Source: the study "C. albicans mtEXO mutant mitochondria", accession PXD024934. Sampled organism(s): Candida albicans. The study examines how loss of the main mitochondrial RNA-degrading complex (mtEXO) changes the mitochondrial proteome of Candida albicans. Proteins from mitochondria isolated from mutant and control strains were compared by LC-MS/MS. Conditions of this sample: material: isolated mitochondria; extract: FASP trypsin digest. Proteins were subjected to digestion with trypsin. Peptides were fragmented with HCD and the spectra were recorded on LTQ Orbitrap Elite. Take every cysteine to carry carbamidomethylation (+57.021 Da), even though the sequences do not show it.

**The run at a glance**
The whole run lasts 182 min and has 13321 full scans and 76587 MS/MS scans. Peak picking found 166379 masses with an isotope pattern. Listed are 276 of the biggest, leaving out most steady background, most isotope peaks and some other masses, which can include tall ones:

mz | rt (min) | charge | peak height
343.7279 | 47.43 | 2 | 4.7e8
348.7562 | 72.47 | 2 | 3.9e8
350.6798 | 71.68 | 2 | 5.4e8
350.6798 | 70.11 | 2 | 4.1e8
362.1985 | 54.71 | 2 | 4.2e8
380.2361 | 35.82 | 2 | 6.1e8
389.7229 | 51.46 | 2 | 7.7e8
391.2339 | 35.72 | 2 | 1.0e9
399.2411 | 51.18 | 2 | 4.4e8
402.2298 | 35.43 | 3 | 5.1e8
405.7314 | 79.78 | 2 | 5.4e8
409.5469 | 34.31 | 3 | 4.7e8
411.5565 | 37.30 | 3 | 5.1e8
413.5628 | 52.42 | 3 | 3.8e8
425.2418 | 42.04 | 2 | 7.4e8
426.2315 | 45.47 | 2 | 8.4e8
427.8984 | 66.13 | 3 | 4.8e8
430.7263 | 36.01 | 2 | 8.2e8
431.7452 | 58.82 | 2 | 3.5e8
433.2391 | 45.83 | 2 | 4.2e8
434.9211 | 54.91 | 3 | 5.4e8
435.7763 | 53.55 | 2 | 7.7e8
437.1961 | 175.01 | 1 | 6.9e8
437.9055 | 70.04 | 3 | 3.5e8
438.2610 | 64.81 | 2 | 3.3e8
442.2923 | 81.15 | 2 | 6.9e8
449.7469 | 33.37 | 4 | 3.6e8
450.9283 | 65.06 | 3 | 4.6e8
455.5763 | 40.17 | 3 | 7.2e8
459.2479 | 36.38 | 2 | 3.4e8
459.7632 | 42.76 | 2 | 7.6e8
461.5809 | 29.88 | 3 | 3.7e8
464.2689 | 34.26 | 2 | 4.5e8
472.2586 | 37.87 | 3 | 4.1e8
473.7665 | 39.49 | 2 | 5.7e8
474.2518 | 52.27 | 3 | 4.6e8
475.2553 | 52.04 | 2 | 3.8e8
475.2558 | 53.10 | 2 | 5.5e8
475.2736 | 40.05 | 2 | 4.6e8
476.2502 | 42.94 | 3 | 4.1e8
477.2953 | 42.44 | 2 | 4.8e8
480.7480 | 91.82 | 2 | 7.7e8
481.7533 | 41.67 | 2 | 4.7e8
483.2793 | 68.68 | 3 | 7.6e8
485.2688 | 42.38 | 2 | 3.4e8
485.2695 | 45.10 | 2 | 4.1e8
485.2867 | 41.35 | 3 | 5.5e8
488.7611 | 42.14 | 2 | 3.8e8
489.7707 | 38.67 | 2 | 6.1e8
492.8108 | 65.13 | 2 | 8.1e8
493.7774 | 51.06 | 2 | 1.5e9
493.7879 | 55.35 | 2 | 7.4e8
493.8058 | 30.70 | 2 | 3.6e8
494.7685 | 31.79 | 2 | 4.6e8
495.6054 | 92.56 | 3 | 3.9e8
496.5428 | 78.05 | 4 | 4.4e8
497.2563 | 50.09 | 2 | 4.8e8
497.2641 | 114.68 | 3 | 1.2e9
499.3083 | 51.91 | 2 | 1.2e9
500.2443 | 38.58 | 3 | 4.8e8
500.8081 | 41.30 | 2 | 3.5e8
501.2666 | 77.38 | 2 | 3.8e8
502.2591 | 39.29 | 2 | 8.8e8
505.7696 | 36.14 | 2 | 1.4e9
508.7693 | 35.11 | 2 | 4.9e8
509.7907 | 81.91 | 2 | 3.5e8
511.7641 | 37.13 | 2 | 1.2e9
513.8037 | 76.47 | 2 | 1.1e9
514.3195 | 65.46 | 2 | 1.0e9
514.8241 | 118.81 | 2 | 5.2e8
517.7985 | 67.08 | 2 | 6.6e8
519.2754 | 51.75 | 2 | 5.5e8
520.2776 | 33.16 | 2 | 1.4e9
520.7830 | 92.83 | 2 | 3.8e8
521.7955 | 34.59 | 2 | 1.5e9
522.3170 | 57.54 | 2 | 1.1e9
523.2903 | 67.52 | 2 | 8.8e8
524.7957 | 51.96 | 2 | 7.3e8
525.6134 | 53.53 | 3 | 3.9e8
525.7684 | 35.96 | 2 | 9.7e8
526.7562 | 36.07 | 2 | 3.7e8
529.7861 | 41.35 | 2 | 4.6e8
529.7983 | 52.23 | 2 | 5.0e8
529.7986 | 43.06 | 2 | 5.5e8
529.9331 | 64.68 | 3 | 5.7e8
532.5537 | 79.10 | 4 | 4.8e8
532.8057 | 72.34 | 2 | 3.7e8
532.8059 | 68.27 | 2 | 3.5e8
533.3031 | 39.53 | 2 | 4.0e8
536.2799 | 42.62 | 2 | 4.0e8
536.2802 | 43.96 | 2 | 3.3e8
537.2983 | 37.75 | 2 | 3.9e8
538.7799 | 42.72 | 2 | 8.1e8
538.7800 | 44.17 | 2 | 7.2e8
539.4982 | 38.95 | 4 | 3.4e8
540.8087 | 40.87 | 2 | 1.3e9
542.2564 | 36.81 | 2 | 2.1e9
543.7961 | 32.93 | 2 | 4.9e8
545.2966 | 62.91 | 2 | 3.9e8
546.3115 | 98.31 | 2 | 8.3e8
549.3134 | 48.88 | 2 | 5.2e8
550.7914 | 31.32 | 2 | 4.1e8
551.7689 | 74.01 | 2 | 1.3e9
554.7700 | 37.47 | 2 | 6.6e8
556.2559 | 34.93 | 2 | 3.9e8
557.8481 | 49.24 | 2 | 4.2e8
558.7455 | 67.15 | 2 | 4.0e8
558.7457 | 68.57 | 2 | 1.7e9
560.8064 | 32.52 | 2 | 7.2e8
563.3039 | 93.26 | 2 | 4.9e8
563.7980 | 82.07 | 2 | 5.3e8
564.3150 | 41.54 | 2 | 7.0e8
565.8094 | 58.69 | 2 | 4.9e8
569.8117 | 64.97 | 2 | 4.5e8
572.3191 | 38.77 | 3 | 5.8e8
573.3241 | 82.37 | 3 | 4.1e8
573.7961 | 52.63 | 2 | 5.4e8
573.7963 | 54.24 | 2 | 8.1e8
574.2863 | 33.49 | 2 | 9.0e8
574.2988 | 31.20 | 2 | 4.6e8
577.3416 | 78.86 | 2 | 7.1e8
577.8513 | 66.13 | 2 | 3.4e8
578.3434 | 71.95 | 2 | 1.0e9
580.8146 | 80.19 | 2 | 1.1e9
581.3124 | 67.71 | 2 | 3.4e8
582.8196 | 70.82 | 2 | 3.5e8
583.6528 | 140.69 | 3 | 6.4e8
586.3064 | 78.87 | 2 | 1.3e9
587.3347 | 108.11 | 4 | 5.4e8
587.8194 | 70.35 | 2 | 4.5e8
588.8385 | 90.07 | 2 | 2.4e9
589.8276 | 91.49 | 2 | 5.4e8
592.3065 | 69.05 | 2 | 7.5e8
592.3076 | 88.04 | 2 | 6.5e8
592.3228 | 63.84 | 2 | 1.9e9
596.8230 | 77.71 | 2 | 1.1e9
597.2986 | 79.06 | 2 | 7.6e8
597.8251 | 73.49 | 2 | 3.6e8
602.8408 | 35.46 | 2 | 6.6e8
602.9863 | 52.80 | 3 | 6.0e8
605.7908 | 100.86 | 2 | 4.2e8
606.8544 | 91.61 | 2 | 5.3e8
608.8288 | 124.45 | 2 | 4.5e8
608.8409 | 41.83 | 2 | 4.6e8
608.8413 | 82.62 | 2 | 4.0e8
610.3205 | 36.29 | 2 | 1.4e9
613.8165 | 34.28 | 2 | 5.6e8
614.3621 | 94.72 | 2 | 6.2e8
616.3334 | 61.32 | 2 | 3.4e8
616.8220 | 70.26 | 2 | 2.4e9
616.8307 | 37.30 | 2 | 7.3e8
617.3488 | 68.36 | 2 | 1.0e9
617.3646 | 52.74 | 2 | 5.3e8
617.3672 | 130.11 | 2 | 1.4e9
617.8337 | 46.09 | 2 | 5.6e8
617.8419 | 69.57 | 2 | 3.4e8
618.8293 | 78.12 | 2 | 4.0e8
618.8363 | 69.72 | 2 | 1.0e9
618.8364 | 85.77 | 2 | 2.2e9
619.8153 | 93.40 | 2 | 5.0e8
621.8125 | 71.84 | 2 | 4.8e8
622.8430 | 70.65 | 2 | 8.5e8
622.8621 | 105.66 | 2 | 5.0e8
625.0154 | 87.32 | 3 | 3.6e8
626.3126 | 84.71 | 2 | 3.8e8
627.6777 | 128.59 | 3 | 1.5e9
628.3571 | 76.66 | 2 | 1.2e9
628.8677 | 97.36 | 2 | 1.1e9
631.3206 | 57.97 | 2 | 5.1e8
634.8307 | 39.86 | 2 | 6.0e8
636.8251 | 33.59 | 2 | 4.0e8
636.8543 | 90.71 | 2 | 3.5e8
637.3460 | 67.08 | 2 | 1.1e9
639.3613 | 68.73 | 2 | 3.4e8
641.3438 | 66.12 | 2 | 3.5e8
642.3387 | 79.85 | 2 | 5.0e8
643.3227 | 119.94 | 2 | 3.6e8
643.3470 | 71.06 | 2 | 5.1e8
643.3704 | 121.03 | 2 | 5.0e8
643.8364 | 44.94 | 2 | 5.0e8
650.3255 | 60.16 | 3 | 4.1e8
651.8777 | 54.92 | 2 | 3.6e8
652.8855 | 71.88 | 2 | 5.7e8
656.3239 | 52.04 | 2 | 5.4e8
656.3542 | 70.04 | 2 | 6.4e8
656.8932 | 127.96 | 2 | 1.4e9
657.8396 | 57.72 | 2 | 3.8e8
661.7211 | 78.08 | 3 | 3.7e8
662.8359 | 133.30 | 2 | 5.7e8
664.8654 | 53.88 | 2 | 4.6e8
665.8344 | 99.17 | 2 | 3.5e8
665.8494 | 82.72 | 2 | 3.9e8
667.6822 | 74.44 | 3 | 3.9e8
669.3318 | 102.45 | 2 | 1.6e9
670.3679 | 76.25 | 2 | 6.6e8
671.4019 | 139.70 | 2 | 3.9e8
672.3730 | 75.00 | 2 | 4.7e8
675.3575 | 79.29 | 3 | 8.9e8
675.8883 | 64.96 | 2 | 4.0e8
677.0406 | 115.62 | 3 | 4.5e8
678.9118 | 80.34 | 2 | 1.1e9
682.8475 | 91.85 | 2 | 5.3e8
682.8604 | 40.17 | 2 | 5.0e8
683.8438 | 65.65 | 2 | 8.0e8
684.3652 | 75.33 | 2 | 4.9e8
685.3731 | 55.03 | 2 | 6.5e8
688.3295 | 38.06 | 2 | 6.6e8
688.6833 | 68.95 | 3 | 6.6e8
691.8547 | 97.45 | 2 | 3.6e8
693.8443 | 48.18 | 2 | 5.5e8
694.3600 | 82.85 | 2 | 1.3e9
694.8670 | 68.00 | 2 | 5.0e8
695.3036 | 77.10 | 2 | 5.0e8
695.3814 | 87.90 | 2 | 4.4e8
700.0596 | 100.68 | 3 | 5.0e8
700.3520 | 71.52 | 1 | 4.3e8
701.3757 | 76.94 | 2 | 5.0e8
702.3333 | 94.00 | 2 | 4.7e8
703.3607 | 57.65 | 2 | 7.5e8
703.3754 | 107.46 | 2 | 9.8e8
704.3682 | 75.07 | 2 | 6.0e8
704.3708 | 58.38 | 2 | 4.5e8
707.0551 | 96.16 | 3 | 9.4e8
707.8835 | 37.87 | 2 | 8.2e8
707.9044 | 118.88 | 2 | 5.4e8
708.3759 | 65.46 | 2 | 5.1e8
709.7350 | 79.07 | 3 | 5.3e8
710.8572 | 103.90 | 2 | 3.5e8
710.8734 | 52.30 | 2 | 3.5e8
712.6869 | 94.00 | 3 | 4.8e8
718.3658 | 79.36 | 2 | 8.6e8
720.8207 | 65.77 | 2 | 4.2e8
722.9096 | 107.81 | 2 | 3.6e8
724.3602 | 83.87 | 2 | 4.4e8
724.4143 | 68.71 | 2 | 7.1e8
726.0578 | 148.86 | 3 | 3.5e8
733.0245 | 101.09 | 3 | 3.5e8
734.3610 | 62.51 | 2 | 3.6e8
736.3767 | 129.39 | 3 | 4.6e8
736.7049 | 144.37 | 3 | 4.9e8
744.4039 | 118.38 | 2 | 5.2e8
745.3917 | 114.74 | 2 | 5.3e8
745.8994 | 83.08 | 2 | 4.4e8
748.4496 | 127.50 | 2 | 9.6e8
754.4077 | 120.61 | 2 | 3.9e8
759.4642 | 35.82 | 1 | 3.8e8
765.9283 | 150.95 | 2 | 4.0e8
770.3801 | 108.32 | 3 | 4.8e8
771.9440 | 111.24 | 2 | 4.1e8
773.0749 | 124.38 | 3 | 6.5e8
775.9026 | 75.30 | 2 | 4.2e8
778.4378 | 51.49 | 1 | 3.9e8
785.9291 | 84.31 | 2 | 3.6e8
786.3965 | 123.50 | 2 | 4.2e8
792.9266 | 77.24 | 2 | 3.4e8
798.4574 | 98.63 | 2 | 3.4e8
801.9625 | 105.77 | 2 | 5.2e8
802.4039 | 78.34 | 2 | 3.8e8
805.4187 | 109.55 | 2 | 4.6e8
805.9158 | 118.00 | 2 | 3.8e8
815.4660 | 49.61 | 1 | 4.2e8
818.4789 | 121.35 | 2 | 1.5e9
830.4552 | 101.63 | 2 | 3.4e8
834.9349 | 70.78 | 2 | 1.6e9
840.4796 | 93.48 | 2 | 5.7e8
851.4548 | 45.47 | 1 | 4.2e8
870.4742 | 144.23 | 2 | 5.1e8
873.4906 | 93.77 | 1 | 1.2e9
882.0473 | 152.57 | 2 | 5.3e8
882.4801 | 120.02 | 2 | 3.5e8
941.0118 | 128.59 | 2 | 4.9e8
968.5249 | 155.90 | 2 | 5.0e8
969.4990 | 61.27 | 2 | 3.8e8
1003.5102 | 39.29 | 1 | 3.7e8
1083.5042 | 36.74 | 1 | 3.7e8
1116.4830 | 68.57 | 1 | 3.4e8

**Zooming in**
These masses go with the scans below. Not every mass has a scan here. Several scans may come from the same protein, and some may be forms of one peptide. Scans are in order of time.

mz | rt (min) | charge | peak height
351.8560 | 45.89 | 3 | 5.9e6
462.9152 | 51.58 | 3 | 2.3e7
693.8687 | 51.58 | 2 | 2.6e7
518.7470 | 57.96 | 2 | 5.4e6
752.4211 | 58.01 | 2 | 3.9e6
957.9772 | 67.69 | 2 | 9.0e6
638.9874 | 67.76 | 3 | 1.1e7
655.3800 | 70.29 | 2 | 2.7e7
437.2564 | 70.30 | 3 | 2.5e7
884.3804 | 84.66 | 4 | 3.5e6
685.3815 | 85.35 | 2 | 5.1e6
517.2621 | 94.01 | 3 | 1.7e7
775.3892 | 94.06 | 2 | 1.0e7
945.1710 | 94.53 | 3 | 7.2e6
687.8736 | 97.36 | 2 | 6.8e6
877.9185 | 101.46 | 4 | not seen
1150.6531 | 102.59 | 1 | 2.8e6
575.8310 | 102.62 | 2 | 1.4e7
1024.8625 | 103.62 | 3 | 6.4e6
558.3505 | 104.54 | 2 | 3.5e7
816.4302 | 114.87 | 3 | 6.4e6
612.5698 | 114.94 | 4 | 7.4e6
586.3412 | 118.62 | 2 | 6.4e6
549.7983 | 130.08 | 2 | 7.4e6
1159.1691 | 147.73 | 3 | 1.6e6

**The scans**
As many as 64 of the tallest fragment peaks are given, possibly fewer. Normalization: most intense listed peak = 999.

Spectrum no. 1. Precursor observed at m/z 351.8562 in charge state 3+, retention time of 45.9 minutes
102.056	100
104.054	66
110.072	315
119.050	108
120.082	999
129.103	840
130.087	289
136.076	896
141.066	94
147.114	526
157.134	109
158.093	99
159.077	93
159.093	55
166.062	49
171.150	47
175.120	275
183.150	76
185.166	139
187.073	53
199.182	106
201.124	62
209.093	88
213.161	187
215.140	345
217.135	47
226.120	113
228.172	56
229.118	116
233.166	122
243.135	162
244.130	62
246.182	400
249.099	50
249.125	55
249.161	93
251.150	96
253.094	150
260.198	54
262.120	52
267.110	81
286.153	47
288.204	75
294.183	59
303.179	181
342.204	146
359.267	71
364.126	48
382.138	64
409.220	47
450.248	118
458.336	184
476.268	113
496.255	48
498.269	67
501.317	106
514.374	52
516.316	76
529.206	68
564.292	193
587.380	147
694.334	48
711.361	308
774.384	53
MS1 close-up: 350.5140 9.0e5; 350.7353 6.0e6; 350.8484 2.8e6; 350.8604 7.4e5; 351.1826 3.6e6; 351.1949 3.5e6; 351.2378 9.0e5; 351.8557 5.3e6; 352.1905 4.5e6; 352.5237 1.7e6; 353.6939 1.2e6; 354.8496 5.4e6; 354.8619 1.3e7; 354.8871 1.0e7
Explained peaks:
- y1 +R, 175.120
- y3 +GA, 303.179
- y4 +F, 450.248
- y5 +N, 564.292
- y6 +F, 711.361
- y1-NH3, 158.093
- y3-NH3, 286.153
- y6-NH3, 694.334
- imm. F, 120.082
Possible sequences:
- VDKFNFGAR (prob. 0.99)
Protein: Uncharacterized protein (CAALFM_C208200WA, A0A1D8PI34)

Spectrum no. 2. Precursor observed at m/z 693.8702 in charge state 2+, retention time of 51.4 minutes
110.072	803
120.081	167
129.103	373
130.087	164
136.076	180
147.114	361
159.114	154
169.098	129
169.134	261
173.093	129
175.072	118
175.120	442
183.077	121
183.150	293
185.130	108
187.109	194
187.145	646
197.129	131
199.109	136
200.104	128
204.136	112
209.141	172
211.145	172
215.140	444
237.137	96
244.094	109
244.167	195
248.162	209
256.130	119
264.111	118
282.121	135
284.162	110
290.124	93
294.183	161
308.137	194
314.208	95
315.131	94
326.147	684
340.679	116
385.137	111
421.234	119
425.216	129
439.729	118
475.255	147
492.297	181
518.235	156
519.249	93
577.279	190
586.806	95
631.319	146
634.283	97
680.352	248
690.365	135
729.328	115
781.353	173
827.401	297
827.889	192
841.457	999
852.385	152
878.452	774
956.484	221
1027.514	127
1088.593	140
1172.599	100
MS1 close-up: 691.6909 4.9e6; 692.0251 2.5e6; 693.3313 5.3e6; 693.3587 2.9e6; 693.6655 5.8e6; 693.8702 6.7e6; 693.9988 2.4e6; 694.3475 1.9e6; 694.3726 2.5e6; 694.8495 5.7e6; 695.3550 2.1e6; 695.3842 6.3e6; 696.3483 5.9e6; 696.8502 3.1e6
Explained peaks:
- y1 +K, 147.114
- y2 +T, 248.162
- y10, 1172.599
- y10(2+), 586.806
- b2 +TI, 215.140
- b3 +V, 314.208
- y1-H2O, 129.103
- y1-NH3, 130.087
- b2-H2O, 197.129
- b7-H2O, 781.353
- a2, 187.145
- imm. H, 110.072
Possible sequences:
- TIVMCHGNIITK (prob. 0.90)
Protein: Uncharacterized protein (CAALFM_C208200WA, A0A1D8PI34)
Probably mixed in: VSSSADPLLNNDR, 2+, precursor 694.35. Ions: y1 175.120, b2 187.109, y4 518.235, y5 631.319, y7 841.457, y8 956.484

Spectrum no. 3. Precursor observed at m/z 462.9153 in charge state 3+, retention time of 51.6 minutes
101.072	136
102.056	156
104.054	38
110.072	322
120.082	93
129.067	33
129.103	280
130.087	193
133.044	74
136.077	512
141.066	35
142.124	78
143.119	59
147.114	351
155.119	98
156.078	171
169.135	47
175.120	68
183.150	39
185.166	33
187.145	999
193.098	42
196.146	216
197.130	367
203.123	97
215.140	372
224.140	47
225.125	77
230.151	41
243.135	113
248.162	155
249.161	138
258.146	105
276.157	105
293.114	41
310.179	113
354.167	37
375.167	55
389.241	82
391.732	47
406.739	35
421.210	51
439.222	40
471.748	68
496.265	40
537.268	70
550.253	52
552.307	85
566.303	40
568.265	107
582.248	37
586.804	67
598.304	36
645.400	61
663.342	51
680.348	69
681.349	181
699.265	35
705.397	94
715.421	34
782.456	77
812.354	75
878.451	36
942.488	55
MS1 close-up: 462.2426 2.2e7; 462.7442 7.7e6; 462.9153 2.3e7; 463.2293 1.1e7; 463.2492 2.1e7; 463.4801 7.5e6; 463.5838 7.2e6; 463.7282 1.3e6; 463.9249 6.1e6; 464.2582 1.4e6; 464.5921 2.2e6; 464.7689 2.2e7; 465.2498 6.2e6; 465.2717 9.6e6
Same neutral mass as scan 2, in a different charge state and at about the same time. Recurring here: scan 2's b2, y1, y2 and y10(2+).
Explained peaks:
- y1 +K, 147.114
- y2 +T, 248.162
- y6, 645.400
- y7 +H, 782.456
- y7(2+), 391.732
- y8 +C, 942.488
- y8(2+), 471.748
- y9(2+) +M, 537.268
- y10(2+) +V, 586.804
- b2 +TI, 215.140
- y1-H2O, 129.103
- y1-NH3, 130.087
- y2-H2O, 230.151
- b2-H2O, 197.130
- a2, 187.145
- imm. M, 104.054
- imm. H, 110.072
- imm. C(cam), 133.044
Possible sequences:
- TIVMCHGNIITK (prob. 0.99)
Protein: Uncharacterized protein (CAALFM_C208200WA, A0A1D8PI34)

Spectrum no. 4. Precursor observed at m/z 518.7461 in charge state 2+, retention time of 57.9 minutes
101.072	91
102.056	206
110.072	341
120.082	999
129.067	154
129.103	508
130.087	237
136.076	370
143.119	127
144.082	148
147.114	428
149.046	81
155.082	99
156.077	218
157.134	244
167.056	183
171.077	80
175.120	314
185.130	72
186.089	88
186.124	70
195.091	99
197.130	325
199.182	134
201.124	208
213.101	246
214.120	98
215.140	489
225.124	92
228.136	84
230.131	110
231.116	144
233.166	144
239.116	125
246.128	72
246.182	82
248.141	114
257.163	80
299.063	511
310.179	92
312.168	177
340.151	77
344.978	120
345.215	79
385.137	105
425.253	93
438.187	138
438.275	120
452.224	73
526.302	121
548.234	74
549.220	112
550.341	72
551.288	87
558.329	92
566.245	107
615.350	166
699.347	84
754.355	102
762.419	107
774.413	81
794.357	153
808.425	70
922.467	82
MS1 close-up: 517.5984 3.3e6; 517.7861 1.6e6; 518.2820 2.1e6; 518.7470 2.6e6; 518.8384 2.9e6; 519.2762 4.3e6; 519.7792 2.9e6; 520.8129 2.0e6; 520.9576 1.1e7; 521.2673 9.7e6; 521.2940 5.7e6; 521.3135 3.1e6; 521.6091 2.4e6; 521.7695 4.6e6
Explained peaks:
- y1 +K, 147.114
- y3 +CM, 438.187
- y4 +Q, 566.245
- y6 +DI, 794.357
- y1-H2O, 129.103
- y1-NH3, 130.087
- y4-H2O, 548.234
- y4-NH3, 549.220
- b2-H2O, 225.124
- b3-H2O, 340.151
- a1, 102.056
- a2, 215.140
- imm. Q, 101.072
Possible sequences:
- EIDIQCMK (prob. 0.95)
Protein: Septation protein 7 (SEP7, Q59VX8)

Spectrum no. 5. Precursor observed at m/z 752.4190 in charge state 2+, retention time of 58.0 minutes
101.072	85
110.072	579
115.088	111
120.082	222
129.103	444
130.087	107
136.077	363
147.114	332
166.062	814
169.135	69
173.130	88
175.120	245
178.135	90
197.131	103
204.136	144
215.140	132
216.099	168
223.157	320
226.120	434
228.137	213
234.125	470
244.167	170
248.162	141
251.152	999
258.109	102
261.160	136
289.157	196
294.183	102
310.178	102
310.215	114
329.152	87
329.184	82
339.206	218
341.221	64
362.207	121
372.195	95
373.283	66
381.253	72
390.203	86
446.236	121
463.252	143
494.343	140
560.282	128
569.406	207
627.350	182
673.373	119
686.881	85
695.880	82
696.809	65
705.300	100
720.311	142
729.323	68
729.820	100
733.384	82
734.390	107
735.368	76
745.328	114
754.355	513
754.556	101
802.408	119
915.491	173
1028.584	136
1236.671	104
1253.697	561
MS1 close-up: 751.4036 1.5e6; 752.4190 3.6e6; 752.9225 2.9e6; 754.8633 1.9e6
Explained peaks:
- y1 +K, 147.114
- y2 +G, 204.136
- y4 +NQ, 446.236
- y5 +N, 560.282
- y6 +L, 673.373
- y7 +E, 802.408
- y8 +I, 915.491
- y9 +I, 1028.584
- y11 +PQ, 1253.697
- y11(2+), 627.350
- y12(2+) +H, 695.880
- b2 +IH, 251.152
- y1-H2O, 129.103
- y1-NH3, 130.087
- y11-NH3, 1236.671
- y12-H2O(2+), 686.881
- a2, 223.157
- int. PQI, 339.206
- imm. Q, 101.072
- imm. H, 110.072
Possible sequences:
- IHPQIIELNNQGK (prob. 0.99)
Protein: precorrin-2 dehydrogenase (MET8, Q5ADR1)

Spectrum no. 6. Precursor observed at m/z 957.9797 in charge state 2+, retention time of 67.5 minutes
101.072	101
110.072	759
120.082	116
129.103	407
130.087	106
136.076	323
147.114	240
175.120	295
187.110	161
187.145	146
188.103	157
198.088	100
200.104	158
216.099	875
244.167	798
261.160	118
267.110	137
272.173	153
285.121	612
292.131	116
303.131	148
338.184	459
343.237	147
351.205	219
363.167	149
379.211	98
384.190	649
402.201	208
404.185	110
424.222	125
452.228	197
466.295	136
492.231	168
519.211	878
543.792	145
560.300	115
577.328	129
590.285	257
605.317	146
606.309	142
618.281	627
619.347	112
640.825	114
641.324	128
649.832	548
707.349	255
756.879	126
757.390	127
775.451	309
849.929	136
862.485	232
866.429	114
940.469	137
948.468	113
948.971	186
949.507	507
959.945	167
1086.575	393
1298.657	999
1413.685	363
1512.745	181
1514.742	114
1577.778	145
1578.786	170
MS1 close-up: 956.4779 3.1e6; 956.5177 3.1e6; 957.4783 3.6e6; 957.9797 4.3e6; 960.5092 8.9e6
Explained peaks:
- y1 +R, 175.120
- y2 +Y, 338.184
- y3 +N, 452.228
- y6 +PII, 775.451
- y7 +S, 862.485
- y9 +HS, 1086.575
- y9(2+), 543.792
- y11 +PD, 1298.657
- y11(2+), 649.832
- y12 +D, 1413.685
- y12(2+), 707.349
- y13 +V, 1512.745
- y13(2+), 756.879
- y15(2+) +SV, 849.929
- b2 +NT, 216.099
- b3 +S, 303.131
- b4 +V, 402.201
- y11-H2O(2+), 640.825
- y11-NH3(2+), 641.324
- b2-H2O, 198.088
- b3-H2O, 285.121
- b4-H2O, 384.190
- a2, 188.103
- prec-H2O(2+), 948.468
- prec-NH3(2+), 948.971
- int. SV, 187.110
- imm. H, 110.072
- imm. Y, 136.076
Possible sequences:
- NTSVVDPDHSSPIINYR with an M+1 precursor (prob. 0.99)
Protein: Septation protein 7 (SEP7, Q59VX8)

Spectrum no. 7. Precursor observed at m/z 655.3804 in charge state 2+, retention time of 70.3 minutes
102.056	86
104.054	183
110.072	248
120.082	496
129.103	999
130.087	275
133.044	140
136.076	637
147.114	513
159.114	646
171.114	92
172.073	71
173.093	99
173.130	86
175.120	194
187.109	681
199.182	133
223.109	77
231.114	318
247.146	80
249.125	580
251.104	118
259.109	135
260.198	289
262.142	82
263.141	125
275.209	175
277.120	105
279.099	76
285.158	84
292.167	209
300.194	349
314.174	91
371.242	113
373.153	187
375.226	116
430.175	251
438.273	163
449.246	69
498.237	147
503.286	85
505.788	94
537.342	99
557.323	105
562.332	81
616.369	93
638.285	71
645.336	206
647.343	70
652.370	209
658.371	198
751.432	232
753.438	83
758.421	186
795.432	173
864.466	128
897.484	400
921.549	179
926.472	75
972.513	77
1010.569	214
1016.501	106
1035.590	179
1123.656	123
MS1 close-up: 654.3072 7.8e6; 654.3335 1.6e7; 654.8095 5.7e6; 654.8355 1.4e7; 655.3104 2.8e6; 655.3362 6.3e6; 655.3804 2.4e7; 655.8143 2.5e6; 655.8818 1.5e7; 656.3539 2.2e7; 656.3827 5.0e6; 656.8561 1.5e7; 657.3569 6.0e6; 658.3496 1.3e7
Explained peaks:
- y1 +K, 147.114
- y2 +L, 260.198
- y3 +D, 375.226
- y4 +Q, 503.286
- y5 +L, 616.369
- y8 +GSH, 897.484
- y8(2+), 449.246
- y9 +L, 1010.569
- y9(2+), 505.788
- y10 +L, 1123.656
- y10(2+), 562.332
- b2 +SV, 187.109
- b3 +L, 300.194
- y1-H2O, 129.103
- y1-NH3, 130.087
- a2, 159.114
- imm. H, 110.072
Possible sequences:
- SVLLGSHLQDLK (prob. 0.99)
Protein: Septation protein 7 (SEP7, Q59VX8)
Probably mixed in: EFNGLVDVYKK, 2+, precursor 656.35. Ions: y2 275.209, b2 277.120, y3 438.273, y4 537.342, y5 652.370, y8 921.549, y9 1035.590

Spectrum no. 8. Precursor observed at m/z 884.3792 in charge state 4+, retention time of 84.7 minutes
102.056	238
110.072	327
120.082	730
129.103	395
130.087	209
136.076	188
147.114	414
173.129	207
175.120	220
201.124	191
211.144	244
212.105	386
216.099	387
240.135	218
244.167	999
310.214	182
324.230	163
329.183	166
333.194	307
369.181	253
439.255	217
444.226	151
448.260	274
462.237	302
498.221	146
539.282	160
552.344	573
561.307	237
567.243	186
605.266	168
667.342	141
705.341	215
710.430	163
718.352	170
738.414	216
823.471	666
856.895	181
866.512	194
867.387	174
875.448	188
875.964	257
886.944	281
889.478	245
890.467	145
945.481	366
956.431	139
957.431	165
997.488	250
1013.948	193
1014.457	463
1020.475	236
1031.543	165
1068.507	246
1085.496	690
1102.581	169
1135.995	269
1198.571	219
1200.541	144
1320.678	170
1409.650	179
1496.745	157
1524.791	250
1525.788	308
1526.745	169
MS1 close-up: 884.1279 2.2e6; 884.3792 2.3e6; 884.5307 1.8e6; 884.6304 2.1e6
Explained peaks:
- y1 +R, 175.120
- y5, 605.266
- y6 +L, 718.352
- y16(2+), 956.431
- y17(2+) +D, 1013.948
- b2 +VT, 201.124
- y12-H2O, 1409.650
- b3-H2O, 240.135
- a2, 173.129
- imm. E, 102.056
- imm. H, 110.072
- imm. F, 120.082
- y17(2+)+i, 1014.457
Possible sequences:
- VTGNGQAFDDEENEDAEFHDTVEHQLNDSNR with an M+2 precursor (prob. 0.35)
- VTGN[Deamidated]GQAFDDEENEDAEFHDTVEHQLNDSNR with an M+1 precursor (prob. 0.15)
- VTGNGQAFDDEEN[Deamidated]EDAEFHDTVEHQLNDSNR with an M+1 precursor (prob. 0.10)
Either deamidation, or the instrument picked a heavier isotope.
Protein: Septation protein 7 (SEP7, Q59VX8), if the peptide is right

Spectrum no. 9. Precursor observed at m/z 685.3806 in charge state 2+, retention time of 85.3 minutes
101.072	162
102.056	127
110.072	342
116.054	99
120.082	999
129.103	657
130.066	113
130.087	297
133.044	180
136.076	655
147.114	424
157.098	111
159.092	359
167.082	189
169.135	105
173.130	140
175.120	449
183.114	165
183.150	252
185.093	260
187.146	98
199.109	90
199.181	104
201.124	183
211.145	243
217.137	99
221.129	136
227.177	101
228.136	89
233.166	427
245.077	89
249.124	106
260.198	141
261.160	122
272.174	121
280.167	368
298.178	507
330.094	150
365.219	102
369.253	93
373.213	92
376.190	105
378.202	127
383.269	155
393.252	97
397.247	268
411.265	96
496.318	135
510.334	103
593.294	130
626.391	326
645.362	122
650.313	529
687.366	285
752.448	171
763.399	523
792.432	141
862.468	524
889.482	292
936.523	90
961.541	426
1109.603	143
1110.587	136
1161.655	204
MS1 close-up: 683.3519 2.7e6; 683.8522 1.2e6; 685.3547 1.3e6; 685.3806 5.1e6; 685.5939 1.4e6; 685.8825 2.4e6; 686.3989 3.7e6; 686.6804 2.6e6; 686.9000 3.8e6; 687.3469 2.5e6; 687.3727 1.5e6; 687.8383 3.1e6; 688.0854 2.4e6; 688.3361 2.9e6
Explained peaks:
- y1 +K, 147.114
- y2 +I, 260.198
- y6, 752.448
- y9 +DEI, 1109.603
- b2 +FL, 261.160
- b3 +D, 376.190
- y1-H2O, 129.103
- y1-NH3, 130.087
- a2, 233.166
- imm. Q, 101.072
- imm. E, 102.056
- imm. H, 110.072
- imm. F, 120.082
Possible sequences:
- FLDEIHQNLIK (prob. 0.99)
Protein: Ras GTPase activating protein (IRA2, A0A1D8PFE8)

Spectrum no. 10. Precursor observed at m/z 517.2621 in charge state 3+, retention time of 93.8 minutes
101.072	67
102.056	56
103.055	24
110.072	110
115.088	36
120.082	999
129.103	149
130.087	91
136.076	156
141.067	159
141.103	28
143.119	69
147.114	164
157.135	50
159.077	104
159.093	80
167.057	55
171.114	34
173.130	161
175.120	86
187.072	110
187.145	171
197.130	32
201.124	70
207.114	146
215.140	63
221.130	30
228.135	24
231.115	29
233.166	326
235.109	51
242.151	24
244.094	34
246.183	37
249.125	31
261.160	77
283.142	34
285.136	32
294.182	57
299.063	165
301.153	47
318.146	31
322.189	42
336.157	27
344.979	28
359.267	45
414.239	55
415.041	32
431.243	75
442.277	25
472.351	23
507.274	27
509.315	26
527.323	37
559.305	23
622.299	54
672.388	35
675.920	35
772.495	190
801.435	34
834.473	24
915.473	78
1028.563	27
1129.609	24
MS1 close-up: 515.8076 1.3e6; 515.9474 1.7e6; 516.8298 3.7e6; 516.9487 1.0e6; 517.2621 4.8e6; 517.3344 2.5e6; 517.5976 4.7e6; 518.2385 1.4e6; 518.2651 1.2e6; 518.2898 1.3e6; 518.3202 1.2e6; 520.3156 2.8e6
Explained peaks:
- y1 +K, 147.114
- y2 +F, 294.182
- y3 +H, 431.243
- y4 +Q, 559.305
- y5 +L, 672.388
- y6 +E, 801.435
- y7 +N, 915.473
- y8 +L, 1028.563
- y9 +T, 1129.609
- b2 +AD, 187.072
- y1-H2O, 129.103
- y1-NH3, 130.087
- a2, 159.077
- int. SFT-H2O, 318.146
- int. SFT, 336.157
- imm. Q, 101.072
- imm. E, 102.056
- imm. H, 110.072
- imm. F, 120.082
Possible sequences:
- ADSFTLNELQHFK (prob. 0.99)
Protein: Septation protein 7 (SEP7, Q59VX8)

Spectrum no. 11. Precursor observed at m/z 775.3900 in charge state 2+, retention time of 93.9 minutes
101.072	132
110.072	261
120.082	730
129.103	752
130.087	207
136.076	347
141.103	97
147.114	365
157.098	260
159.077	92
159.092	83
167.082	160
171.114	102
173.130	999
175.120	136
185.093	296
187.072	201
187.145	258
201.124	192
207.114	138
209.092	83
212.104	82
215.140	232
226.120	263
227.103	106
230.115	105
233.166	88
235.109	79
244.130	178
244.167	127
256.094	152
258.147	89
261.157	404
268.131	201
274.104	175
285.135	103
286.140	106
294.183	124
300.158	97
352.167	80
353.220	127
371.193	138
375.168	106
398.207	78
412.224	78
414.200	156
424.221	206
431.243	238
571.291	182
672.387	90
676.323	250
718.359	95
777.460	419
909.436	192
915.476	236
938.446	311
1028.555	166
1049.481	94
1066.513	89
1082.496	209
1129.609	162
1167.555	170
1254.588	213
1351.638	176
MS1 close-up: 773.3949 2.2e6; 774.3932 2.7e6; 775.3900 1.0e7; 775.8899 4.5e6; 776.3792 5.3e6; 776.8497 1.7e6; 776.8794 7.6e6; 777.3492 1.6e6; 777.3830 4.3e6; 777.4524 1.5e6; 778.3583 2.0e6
The same neutral mass as scan 10, at another charge and at about the same time. Shared peaks include that scan's b2, y1, y2, y3, y5, y7, y8 and y9.
Explained peaks:
- y1 +K, 147.114
- y2 +F, 294.183
- y3 +H, 431.243
- y5 +LQ, 672.387
- y7 +NE, 915.476
- y8 +L, 1028.555
- y9 +T, 1129.609
- b2 +AD, 187.072
- b3 +S, 274.104
- y1-H2O, 129.103
- y1-NH3, 130.087
- b3-H2O, 256.094
- a2, 159.077
- int. ELQ, 371.193
- imm. Q, 101.072
- imm. H, 110.072
- imm. F, 120.082
Possible sequences:
- ADSFTLNELQHFK (prob. 0.99)
Protein: Septation protein 7 (SEP7, Q59VX8)
Probably mixed in: SIPSTQYGFFYNK, 2+, precursor 776.38. Ions: b2 201.124, y2 261.157, y3 424.221, y4 571.291, y5 718.359, y7 938.446, y9 1167.555, y10 1254.588, y11 1351.638

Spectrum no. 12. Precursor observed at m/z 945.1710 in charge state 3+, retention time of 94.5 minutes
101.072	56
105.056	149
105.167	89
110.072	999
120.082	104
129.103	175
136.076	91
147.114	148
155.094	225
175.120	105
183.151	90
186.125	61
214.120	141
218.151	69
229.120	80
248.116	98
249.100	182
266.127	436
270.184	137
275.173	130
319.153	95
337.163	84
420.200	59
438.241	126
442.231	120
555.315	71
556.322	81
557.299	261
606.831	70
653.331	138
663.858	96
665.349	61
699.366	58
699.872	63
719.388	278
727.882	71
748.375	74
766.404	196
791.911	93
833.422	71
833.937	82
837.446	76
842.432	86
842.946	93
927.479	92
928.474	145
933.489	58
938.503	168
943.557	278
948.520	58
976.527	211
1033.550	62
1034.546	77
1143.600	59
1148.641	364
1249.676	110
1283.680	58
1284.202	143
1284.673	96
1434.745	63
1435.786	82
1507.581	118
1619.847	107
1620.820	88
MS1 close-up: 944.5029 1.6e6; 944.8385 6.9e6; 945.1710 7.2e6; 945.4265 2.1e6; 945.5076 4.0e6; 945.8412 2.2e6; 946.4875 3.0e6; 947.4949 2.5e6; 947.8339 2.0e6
Explained peaks:
- y1 +K, 147.114
- y2 +A, 218.151
- y3 +G, 275.173
- y4 +Y, 438.241
- y6 +SQ, 653.331
- y7 +L, 766.404
- y8 +A, 837.446
- y9 +T, 938.503
- y11 +PI, 1148.641
- y12 +T, 1249.676
- y14 +GQ, 1434.745
- y16 +NA, 1619.847
- y18(2+) +HV, 928.474
- y25(2+), 1283.680
- b2 +HQ, 266.127
- b3 +A, 337.163
- b6 +TIN, 665.349
- b9 +TPI, 976.527
- b10(2+) +H, 557.299
- b11(2+) +V, 606.831
- b12(2+) +N, 663.858
- b13(2+) +A, 699.366
- b14(2+) +G, 727.882
- b15(2+) +Q, 791.911
- b16(2+) +T, 842.432
- b20(2+), 1033.550
- y1-H2O, 129.103
- y10-NH3, 1034.546
- b2-H2O, 248.116
- b2-NH3, 249.100
- b3-H2O, 319.153
- b4-H2O, 420.200
- b7-H2O, 748.375
- b16-H2O(2+), 833.422
- b16-NH3(2+), 833.937
- int. VN-CO, 186.125
- int. VN, 214.120
- imm. Q, 101.072
- imm. H, 110.072
- imm. Y, 136.076
- b13(2+)+i, 699.872
Possible sequences:
- HQATINTPIHVNAGQTPITALSQYGAK with an M+2 precursor (prob. 0.99)
Protein: CRAL-TRIO domain-containing protein (CAALFM_C603470WA, A0A1D8PQ60)

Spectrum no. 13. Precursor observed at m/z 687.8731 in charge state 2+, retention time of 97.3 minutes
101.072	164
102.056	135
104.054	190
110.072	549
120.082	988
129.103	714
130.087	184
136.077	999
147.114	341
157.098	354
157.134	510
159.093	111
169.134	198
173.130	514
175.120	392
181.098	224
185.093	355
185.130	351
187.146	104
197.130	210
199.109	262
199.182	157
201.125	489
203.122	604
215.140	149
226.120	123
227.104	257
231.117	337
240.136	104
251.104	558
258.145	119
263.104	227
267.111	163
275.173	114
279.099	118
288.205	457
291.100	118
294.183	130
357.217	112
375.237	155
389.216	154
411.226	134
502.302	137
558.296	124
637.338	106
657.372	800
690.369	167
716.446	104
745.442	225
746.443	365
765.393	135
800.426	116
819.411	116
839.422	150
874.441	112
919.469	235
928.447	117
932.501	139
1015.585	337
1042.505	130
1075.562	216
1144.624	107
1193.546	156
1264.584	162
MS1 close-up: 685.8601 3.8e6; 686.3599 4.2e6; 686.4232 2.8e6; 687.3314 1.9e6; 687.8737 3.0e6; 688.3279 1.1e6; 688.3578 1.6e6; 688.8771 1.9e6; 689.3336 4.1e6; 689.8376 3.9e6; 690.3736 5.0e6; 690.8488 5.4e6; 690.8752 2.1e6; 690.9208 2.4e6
Explained peaks:
- y1 +R, 175.120
- y2 +I, 288.205
- y9, 1015.585
- y10 +E, 1144.624
- b2 +MV, 231.117
- a2, 203.122
- imm. E, 102.056
- imm. M, 104.054
Possible sequences:
- MVEPTTSLIDIR (prob. 0.80)
Protein: Ras GTPase activating protein (IRA2, A0A1D8PFE8), if the peptide is right

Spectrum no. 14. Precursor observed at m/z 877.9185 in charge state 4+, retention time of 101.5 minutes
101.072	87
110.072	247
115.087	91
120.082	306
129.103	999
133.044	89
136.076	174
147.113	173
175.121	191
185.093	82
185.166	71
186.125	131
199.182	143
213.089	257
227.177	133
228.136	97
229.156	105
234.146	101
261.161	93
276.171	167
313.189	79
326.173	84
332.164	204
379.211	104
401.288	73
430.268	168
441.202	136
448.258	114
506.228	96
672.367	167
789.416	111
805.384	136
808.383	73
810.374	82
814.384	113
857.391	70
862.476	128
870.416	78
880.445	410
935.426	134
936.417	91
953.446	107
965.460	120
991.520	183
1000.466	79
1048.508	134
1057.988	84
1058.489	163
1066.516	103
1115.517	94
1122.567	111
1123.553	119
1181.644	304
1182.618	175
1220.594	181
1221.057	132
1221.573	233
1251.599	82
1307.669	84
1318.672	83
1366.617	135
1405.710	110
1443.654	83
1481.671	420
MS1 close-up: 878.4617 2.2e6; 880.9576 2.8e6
Explained peaks: none made
Possible sequences: no reliable match

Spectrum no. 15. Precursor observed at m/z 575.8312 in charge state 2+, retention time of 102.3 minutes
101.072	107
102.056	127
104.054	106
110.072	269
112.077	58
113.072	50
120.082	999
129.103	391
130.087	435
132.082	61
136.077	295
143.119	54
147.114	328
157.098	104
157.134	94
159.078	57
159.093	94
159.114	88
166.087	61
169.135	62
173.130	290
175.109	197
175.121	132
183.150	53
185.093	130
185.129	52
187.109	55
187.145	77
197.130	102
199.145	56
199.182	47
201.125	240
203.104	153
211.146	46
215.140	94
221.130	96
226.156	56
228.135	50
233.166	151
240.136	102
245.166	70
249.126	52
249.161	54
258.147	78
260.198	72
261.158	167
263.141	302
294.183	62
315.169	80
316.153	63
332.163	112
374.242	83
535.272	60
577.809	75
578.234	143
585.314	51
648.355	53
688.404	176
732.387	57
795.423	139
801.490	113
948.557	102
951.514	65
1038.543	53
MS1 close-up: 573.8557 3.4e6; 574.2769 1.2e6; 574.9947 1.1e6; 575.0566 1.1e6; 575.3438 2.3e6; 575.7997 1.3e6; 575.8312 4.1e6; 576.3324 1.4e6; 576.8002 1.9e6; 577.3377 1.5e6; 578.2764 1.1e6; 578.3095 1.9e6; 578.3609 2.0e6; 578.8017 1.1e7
Explained peaks:
- y1 +K, 147.114
- y2 +N, 261.158
- y3 +L, 374.242
- y6 +NSL, 688.404
- y7 +I, 801.490
- y8 +F, 948.557
- b2 +TT, 203.104
- y1-H2O, 129.103
- y1-NH3, 130.087
- b2-H2O, 185.093
- b3-H2O, 332.163
- a2, 175.109
- int. INS, 315.169
- imm. F, 120.082
Possible sequences:
- TTFINSLLNK (prob. 0.99)
Protein: Septation protein 7 (SEP7, Q59VX8)

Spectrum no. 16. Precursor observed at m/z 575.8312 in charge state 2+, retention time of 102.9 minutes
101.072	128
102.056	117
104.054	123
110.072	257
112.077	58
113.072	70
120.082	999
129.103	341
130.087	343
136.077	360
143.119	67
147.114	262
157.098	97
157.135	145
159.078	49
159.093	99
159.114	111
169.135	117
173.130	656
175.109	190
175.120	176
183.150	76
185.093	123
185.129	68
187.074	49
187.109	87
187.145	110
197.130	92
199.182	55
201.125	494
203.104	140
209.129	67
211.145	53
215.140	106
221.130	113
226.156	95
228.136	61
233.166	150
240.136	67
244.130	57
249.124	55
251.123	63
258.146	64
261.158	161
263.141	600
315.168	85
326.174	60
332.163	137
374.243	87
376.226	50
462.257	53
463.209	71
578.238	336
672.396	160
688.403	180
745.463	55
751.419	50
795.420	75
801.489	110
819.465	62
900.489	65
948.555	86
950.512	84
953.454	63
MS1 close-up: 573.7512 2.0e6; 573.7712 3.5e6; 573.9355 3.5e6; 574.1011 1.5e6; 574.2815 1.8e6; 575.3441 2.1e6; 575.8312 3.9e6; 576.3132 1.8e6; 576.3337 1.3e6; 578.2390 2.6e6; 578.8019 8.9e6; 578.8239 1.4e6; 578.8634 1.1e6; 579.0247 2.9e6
The same precursor as scan 15. Recurring here: scan 15's b2, y1, y2, y3, y6, y7 and y8.
Explained peaks:
- y1 +K, 147.114
- y2 +N, 261.158
- y3 +L, 374.243
- y6 +NSL, 688.403
- y7 +I, 801.489
- y8 +F, 948.555
- b2 +TT, 203.104
- y1-H2O, 129.103
- y1-NH3, 130.087
- y2-NH3, 244.130
- b2-H2O, 185.093
- b3-H2O, 332.163
- a2, 175.109
- int. INS, 315.168
- imm. F, 120.082
Possible sequences:
- TTFINSLLNK (prob. 0.99)
Protein: Septation protein 7 (SEP7, Q59VX8)

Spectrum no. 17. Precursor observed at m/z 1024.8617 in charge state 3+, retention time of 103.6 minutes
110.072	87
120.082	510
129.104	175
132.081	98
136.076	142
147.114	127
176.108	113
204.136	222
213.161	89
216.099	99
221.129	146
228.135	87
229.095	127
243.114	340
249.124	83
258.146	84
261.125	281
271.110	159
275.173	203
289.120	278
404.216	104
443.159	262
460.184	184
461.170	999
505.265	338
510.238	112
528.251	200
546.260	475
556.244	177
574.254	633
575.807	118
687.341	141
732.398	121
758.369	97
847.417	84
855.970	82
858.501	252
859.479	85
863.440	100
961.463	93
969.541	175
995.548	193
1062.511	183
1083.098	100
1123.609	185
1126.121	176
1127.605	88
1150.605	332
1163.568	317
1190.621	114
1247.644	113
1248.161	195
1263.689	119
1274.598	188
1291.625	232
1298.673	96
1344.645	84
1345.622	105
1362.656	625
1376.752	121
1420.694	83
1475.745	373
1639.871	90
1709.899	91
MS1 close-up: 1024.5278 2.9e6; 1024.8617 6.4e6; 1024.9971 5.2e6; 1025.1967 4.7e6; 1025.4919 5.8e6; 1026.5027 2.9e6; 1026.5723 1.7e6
Explained peaks:
- y1 +K, 147.114
- y10, 1150.605
- y10(2+), 575.807
- y11 +I, 1263.689
- y12 +I, 1376.752
- y20(2+), 1126.121
- y21(2+) +E, 1190.621
- y22(2+) +N, 1247.644
- b2 +FT, 249.124
- y1-H2O, 129.104
- b4-NH3, 460.184
- b12-NH3, 1345.622
- a2, 221.129
- imm. H, 110.072
- imm. F, 120.082
- imm. Y, 136.076
Possible sequences:
- FTNNTNESNLNIAYVIIPDREHNLAAK with an M+1 precursor (prob. 0.45)
- FTNNTN[Deamidated]ESNLNIAYVIIPDREHNLAAK (prob. 0.30)
- FTNNTNESNLN[Deamidated]IAYVIIPDREHNLAAK (prob. 0.10)
Either deamidation, or the instrument picked a heavier isotope.
Protein: Uncharacterized protein (CAALFM_C208200WA, A0A1D8PI34)

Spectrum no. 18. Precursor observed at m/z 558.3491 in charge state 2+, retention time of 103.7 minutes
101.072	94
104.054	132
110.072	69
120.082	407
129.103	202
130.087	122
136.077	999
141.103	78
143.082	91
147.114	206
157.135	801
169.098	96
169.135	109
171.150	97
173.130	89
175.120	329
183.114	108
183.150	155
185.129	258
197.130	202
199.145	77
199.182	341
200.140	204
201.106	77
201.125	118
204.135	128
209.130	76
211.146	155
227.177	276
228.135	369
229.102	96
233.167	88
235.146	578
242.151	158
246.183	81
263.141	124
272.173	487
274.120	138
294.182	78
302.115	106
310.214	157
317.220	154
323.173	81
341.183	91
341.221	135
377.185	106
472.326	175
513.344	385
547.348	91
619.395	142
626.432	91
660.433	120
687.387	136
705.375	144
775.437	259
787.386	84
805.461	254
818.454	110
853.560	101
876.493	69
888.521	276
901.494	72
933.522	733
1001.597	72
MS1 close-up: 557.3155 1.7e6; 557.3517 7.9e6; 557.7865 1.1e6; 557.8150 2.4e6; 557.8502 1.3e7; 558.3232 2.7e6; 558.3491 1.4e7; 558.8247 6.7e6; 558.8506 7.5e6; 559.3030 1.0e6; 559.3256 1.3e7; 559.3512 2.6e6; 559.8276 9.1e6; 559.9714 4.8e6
Explained peaks:
- y1 +K, 147.114
- y2 +G, 204.135
- y3 +I, 317.220
- y5 +PV, 513.344
- y6 +I, 626.432
- y8 +NI, 853.560
- b2 +YV, 263.141
- b3 +N, 377.185
- y1-H2O, 129.103
- y1-NH3, 130.087
- a2, 235.146
- int. IPV, 310.214
- int. NII, 341.221
- imm. Y, 136.077
Possible sequences:
- YVNIIPVIGK (prob. 0.99)
Protein: Septation protein 7 (SEP7, Q59VX8)
Probably mixed in: AIGAGEFALLR, 2+, precursor 559.33. Ions: y1 175.120, b2 185.129, b3 242.151, y4 472.326, y5 619.395, y7 805.461, y9 933.522

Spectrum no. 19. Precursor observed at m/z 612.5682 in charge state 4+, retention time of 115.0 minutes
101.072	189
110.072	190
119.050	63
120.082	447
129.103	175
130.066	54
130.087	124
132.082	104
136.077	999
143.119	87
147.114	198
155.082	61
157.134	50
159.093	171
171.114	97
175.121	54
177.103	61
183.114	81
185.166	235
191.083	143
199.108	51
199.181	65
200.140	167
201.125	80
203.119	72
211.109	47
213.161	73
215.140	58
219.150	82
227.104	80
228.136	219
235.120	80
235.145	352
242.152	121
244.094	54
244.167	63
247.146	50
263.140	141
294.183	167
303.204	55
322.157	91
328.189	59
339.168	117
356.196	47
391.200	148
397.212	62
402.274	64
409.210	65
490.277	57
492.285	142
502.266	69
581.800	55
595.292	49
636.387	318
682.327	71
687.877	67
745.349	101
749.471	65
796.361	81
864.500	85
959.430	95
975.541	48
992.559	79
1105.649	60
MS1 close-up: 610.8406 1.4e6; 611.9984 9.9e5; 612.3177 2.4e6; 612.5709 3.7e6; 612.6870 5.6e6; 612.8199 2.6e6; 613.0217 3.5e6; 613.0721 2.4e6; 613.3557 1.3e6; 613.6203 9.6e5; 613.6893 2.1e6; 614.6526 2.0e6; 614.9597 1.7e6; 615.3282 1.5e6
Explained peaks:
- y1 +K, 147.114
- y2 +F, 294.183
- y3 +D, 409.210
- y4 +W, 595.292
- y5 +S, 682.327
- y6 +N, 796.361
- y7 +Y, 959.430
- b2 +LV, 213.161
- b3 +D, 328.189
- b13(2+), 687.877
- y1-H2O, 129.103
- y1-NH3, 130.087
- y3-H2O, 391.200
- a2, 185.166
- int. GL-CO, 143.119
- int. PG, 155.082
- int. GL, 171.114
- int. IN-CO, 200.140
- int. IN, 228.136
- int. PGLE, 397.212
- imm. H, 110.072
- imm. F, 120.082
- imm. Y, 136.077
- imm. W, 159.093
Possible sequences:
- LVDINHSKPGLEAIYNSWDFK with an M+1 precursor (prob. 0.50)
- IVDINHSKPGLEAIYNSWDFK with an M+1 precursor (prob. 0.50)
Mass alone cannot separate the I and L versions.
Protein: Uncharacterized protein (CAALFM_C208200WA, A0A1D8PI34)

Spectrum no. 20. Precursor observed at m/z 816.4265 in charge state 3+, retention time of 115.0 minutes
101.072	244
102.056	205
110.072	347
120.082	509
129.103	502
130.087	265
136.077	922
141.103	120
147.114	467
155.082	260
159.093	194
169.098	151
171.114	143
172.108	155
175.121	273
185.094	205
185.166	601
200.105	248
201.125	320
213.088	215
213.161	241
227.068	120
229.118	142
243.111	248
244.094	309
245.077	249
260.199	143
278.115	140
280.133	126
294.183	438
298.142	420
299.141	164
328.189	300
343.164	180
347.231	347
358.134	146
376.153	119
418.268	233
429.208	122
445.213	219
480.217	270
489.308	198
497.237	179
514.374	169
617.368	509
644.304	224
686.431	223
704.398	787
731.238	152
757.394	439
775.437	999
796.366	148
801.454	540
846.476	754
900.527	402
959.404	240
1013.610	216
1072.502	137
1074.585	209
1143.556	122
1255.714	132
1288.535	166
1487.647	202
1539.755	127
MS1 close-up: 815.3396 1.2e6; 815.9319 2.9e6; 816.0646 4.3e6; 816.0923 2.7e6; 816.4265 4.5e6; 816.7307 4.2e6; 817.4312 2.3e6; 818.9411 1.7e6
Explained peaks:
- y1 +K, 147.114
- y2 +F, 294.183
- y6, 796.366
- y7(2+) +Y, 480.217
- y8 +I, 1072.502
- y9 +A, 1143.556
- y13, 1539.755
- b2 +LV, 213.161
- b3 +D, 328.189
- y1-H2O, 129.103
- y1-NH3, 130.087
- a2, 185.166
- int. DIN, 343.164
- imm. E, 102.056
- imm. H, 110.072
- imm. F, 120.082
- imm. Y, 136.077
- imm. W, 159.093
Possible sequences:
- LVDINHSKPGLEAIYNSWDFK with an M+1 precursor (prob. 0.50)
- IVDINHSKPGLEAIYNSWDFK with an M+1 precursor (prob. 0.50)
Mass alone cannot separate the I and L versions.
Protein: Uncharacterized protein (CAALFM_C208200WA, A0A1D8PI34)

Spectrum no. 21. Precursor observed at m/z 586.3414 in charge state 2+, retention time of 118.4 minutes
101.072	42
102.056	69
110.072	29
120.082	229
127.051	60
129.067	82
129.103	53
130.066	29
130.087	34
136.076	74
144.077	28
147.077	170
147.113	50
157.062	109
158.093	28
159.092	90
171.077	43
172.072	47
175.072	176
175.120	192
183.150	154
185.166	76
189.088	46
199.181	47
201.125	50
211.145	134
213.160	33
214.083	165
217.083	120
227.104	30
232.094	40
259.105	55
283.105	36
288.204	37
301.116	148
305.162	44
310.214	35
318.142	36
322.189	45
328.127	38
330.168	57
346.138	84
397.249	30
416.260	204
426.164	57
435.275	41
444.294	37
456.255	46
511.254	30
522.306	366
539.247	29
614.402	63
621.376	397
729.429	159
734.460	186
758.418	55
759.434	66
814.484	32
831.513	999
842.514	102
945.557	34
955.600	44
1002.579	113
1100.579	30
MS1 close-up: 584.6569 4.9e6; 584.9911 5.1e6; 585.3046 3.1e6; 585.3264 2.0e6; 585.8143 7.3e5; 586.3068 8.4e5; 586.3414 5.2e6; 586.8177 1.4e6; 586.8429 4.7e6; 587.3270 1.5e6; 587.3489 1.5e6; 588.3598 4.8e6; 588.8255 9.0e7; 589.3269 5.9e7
Explained peaks:
- y1 +R, 175.120
- y2 +L, 288.204
- y5 +NLV, 614.402
- y6 +D, 729.429
- y7 +I, 842.514
- y8 +L, 955.600
- b2 +TD, 217.083
- b3 +L, 330.168
- y1-NH3, 158.093
- a2, 189.088
Possible sequences:
- TDLIDNLVLR (prob. 0.90)
Protein: CRAL-TRIO domain-containing protein (CAALFM_C603470WA, A0A1D8PQ60)

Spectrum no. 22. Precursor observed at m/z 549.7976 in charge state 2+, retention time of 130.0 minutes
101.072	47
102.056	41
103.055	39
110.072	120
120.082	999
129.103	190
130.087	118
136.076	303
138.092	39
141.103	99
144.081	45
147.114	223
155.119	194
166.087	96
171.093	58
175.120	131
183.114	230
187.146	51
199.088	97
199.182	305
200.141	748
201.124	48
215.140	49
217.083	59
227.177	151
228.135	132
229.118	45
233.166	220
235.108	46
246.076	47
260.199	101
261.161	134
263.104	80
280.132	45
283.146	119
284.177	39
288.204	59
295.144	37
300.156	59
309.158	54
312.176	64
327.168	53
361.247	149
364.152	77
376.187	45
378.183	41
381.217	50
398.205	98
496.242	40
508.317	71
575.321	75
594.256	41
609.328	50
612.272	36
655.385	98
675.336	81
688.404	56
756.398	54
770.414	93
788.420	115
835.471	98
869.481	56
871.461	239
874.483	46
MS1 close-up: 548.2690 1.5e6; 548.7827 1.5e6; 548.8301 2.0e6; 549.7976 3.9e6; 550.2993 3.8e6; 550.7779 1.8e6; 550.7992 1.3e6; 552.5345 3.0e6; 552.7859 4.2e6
Explained peaks:
- y1 +K, 147.114
- y2 +L, 260.199
- y3 +T, 361.247
- y4 +F, 508.317
- y5 +F, 655.385
- y6 +D, 770.414
- y7 +T, 871.461
- b2 +NL, 228.135
- y1-H2O, 129.103
- y1-NH3, 130.087
- a2, 200.141
- int. TDF, 364.152
- imm. F, 120.082
Possible sequences:
- NLTDFFTLK (prob. 0.99)
Protein: precorrin-2 dehydrogenase (MET8, Q5ADR1)
Probably mixed in: LLLFLDAYK, 2+, precursor 548.33. Ions: b2 227.177, y3 381.217, y4 496.242, y5 609.328, y6 756.398, y7 869.481

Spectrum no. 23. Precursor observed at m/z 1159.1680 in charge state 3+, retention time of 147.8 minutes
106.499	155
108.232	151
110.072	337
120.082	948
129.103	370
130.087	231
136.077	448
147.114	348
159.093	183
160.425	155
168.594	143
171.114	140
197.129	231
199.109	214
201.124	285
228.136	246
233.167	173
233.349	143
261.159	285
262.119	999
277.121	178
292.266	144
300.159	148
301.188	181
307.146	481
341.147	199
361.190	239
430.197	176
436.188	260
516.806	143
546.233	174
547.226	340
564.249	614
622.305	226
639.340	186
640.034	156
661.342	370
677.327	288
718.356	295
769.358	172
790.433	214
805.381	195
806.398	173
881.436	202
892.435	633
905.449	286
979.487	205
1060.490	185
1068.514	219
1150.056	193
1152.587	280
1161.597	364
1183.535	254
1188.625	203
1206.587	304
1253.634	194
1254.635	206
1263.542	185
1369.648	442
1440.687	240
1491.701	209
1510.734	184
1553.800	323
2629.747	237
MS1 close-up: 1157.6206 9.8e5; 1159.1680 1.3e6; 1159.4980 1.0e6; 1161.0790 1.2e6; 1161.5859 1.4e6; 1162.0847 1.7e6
Explained peaks:
- y1 +K, 147.114
- y2 +C, 307.146
- y3 +E, 436.188
- y4 +Q, 564.249
- y5 +I, 677.327
- y7 +DL, 905.449
- y8 +Y, 1068.514
- y9 +D, 1183.535
- b2 +FN, 262.119
- b3 +V, 361.190
- y1-H2O, 129.103
- y1-NH3, 130.087
- y4-H2O, 546.233
- y4-NH3, 547.226
- int. DNSL, 430.197
- imm. F, 120.082
- imm. Y, 136.077
Possible sequences:
- FNVPTFQFDNSLNDYDEDEDYDLIQECK with an M+2 precursor (prob. 0.85)
Protein: Septation protein 7 (SEP7, Q59VX8)

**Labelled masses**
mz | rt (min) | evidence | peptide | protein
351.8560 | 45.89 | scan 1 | VDKFNFGAR | Uncharacterized protein (A0A1D8PI34)
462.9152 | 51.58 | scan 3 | TIVMCHGNIITK | Uncharacterized protein (A0A1D8PI34)
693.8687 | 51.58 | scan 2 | TIVMCHGNIITK | Uncharacterized protein (A0A1D8PI34)
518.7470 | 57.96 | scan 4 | EIDIQCMK | SEP7
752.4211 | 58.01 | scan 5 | IHPQIIELNNQGK | MET8
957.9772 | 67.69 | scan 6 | NTSVVDPDHSSPIINYR with an M+1 precursor | SEP7
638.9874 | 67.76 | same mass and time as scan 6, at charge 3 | NTSVVDPDHSSPIINYR with an M+1 precursor | SEP7
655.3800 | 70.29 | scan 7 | SVLLGSHLQDLK | SEP7
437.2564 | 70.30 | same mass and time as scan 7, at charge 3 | SVLLGSHLQDLK | SEP7
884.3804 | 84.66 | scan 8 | VTGNGQAFDDEENEDAEFHDTVEHQLNDSNR with an M+2 precursor (only a guess) | SEP7, if the peptide is right
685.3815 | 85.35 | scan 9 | FLDEIHQNLIK | IRA2
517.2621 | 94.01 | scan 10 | ADSFTLNELQHFK | SEP7
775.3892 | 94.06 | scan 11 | ADSFTLNELQHFK | SEP7
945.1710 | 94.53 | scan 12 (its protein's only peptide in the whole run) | HQATINTPIHVNAGQTPITALSQYGAK with an M+2 precursor | CRAL-TRIO domain-containing protein (A0A1D8PQ60) (rests on one peptide)
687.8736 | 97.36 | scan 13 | MVEPTTSLIDIR (uncertain) | IRA2, if the peptide is right
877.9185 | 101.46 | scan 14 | unlabelled | -
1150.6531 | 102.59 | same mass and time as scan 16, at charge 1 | TTFINSLLNK | SEP7
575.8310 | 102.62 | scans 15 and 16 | TTFINSLLNK | SEP7
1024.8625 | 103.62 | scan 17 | FTNNTNESNLNIAYVIIPDREHNLAAK with an M+1 precursor (uncertain) | Uncharacterized protein (A0A1D8PI34)
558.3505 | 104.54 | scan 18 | YVNIIPVIGK | SEP7
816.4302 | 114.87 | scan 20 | LVDINHSKPGLEAIYNSWDFK with an M+1 precursor (I or L uncertain) | Uncharacterized protein (A0A1D8PI34)
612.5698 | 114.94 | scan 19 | LVDINHSKPGLEAIYNSWDFK with an M+1 precursor (I or L uncertain) | Uncharacterized protein (A0A1D8PI34)
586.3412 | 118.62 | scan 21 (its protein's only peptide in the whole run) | TDLIDNLVLR | CRAL-TRIO domain-containing protein (A0A1D8PQ60) (rests on one peptide)
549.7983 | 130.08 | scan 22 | NLTDFFTLK | MET8
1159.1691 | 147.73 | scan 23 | FNVPTFQFDNSLNDYDEDEDYDLIQECK with an M+2 precursor | SEP7

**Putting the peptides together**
- Scans 1, 2, 3, 17, 19 and 20: 4 peptides of Uncharacterized protein (CAALFM_C208200WA, A0A1D8PI34). These scans cover residues 28-36, 67-93 and 235-267 of its 278 residues.
- Scans 4, 6, 7, 10, 11, 15, 16, 18 and 23: 7 peptides of Septation protein 7 (SEP7, Q59VX8). These scans cover residues 12-28, 50-59, 196-203, 208-230, 240-267 and 328-339 of its 670 residues. Scan 8 may belong here too.
- Scans 5 and 22: 2 peptides of precorrin-2 dehydrogenase (MET8, Q5ADR1). These scans cover residues 56-68 and 230-238 of its 285 residues.
- Scans 12 and 21: 2 peptides of CRAL-TRIO domain-containing protein (CAALFM_C603470WA, A0A1D8PQ60). These scans cover residues 275-301 and 313-322 of its 621 residues.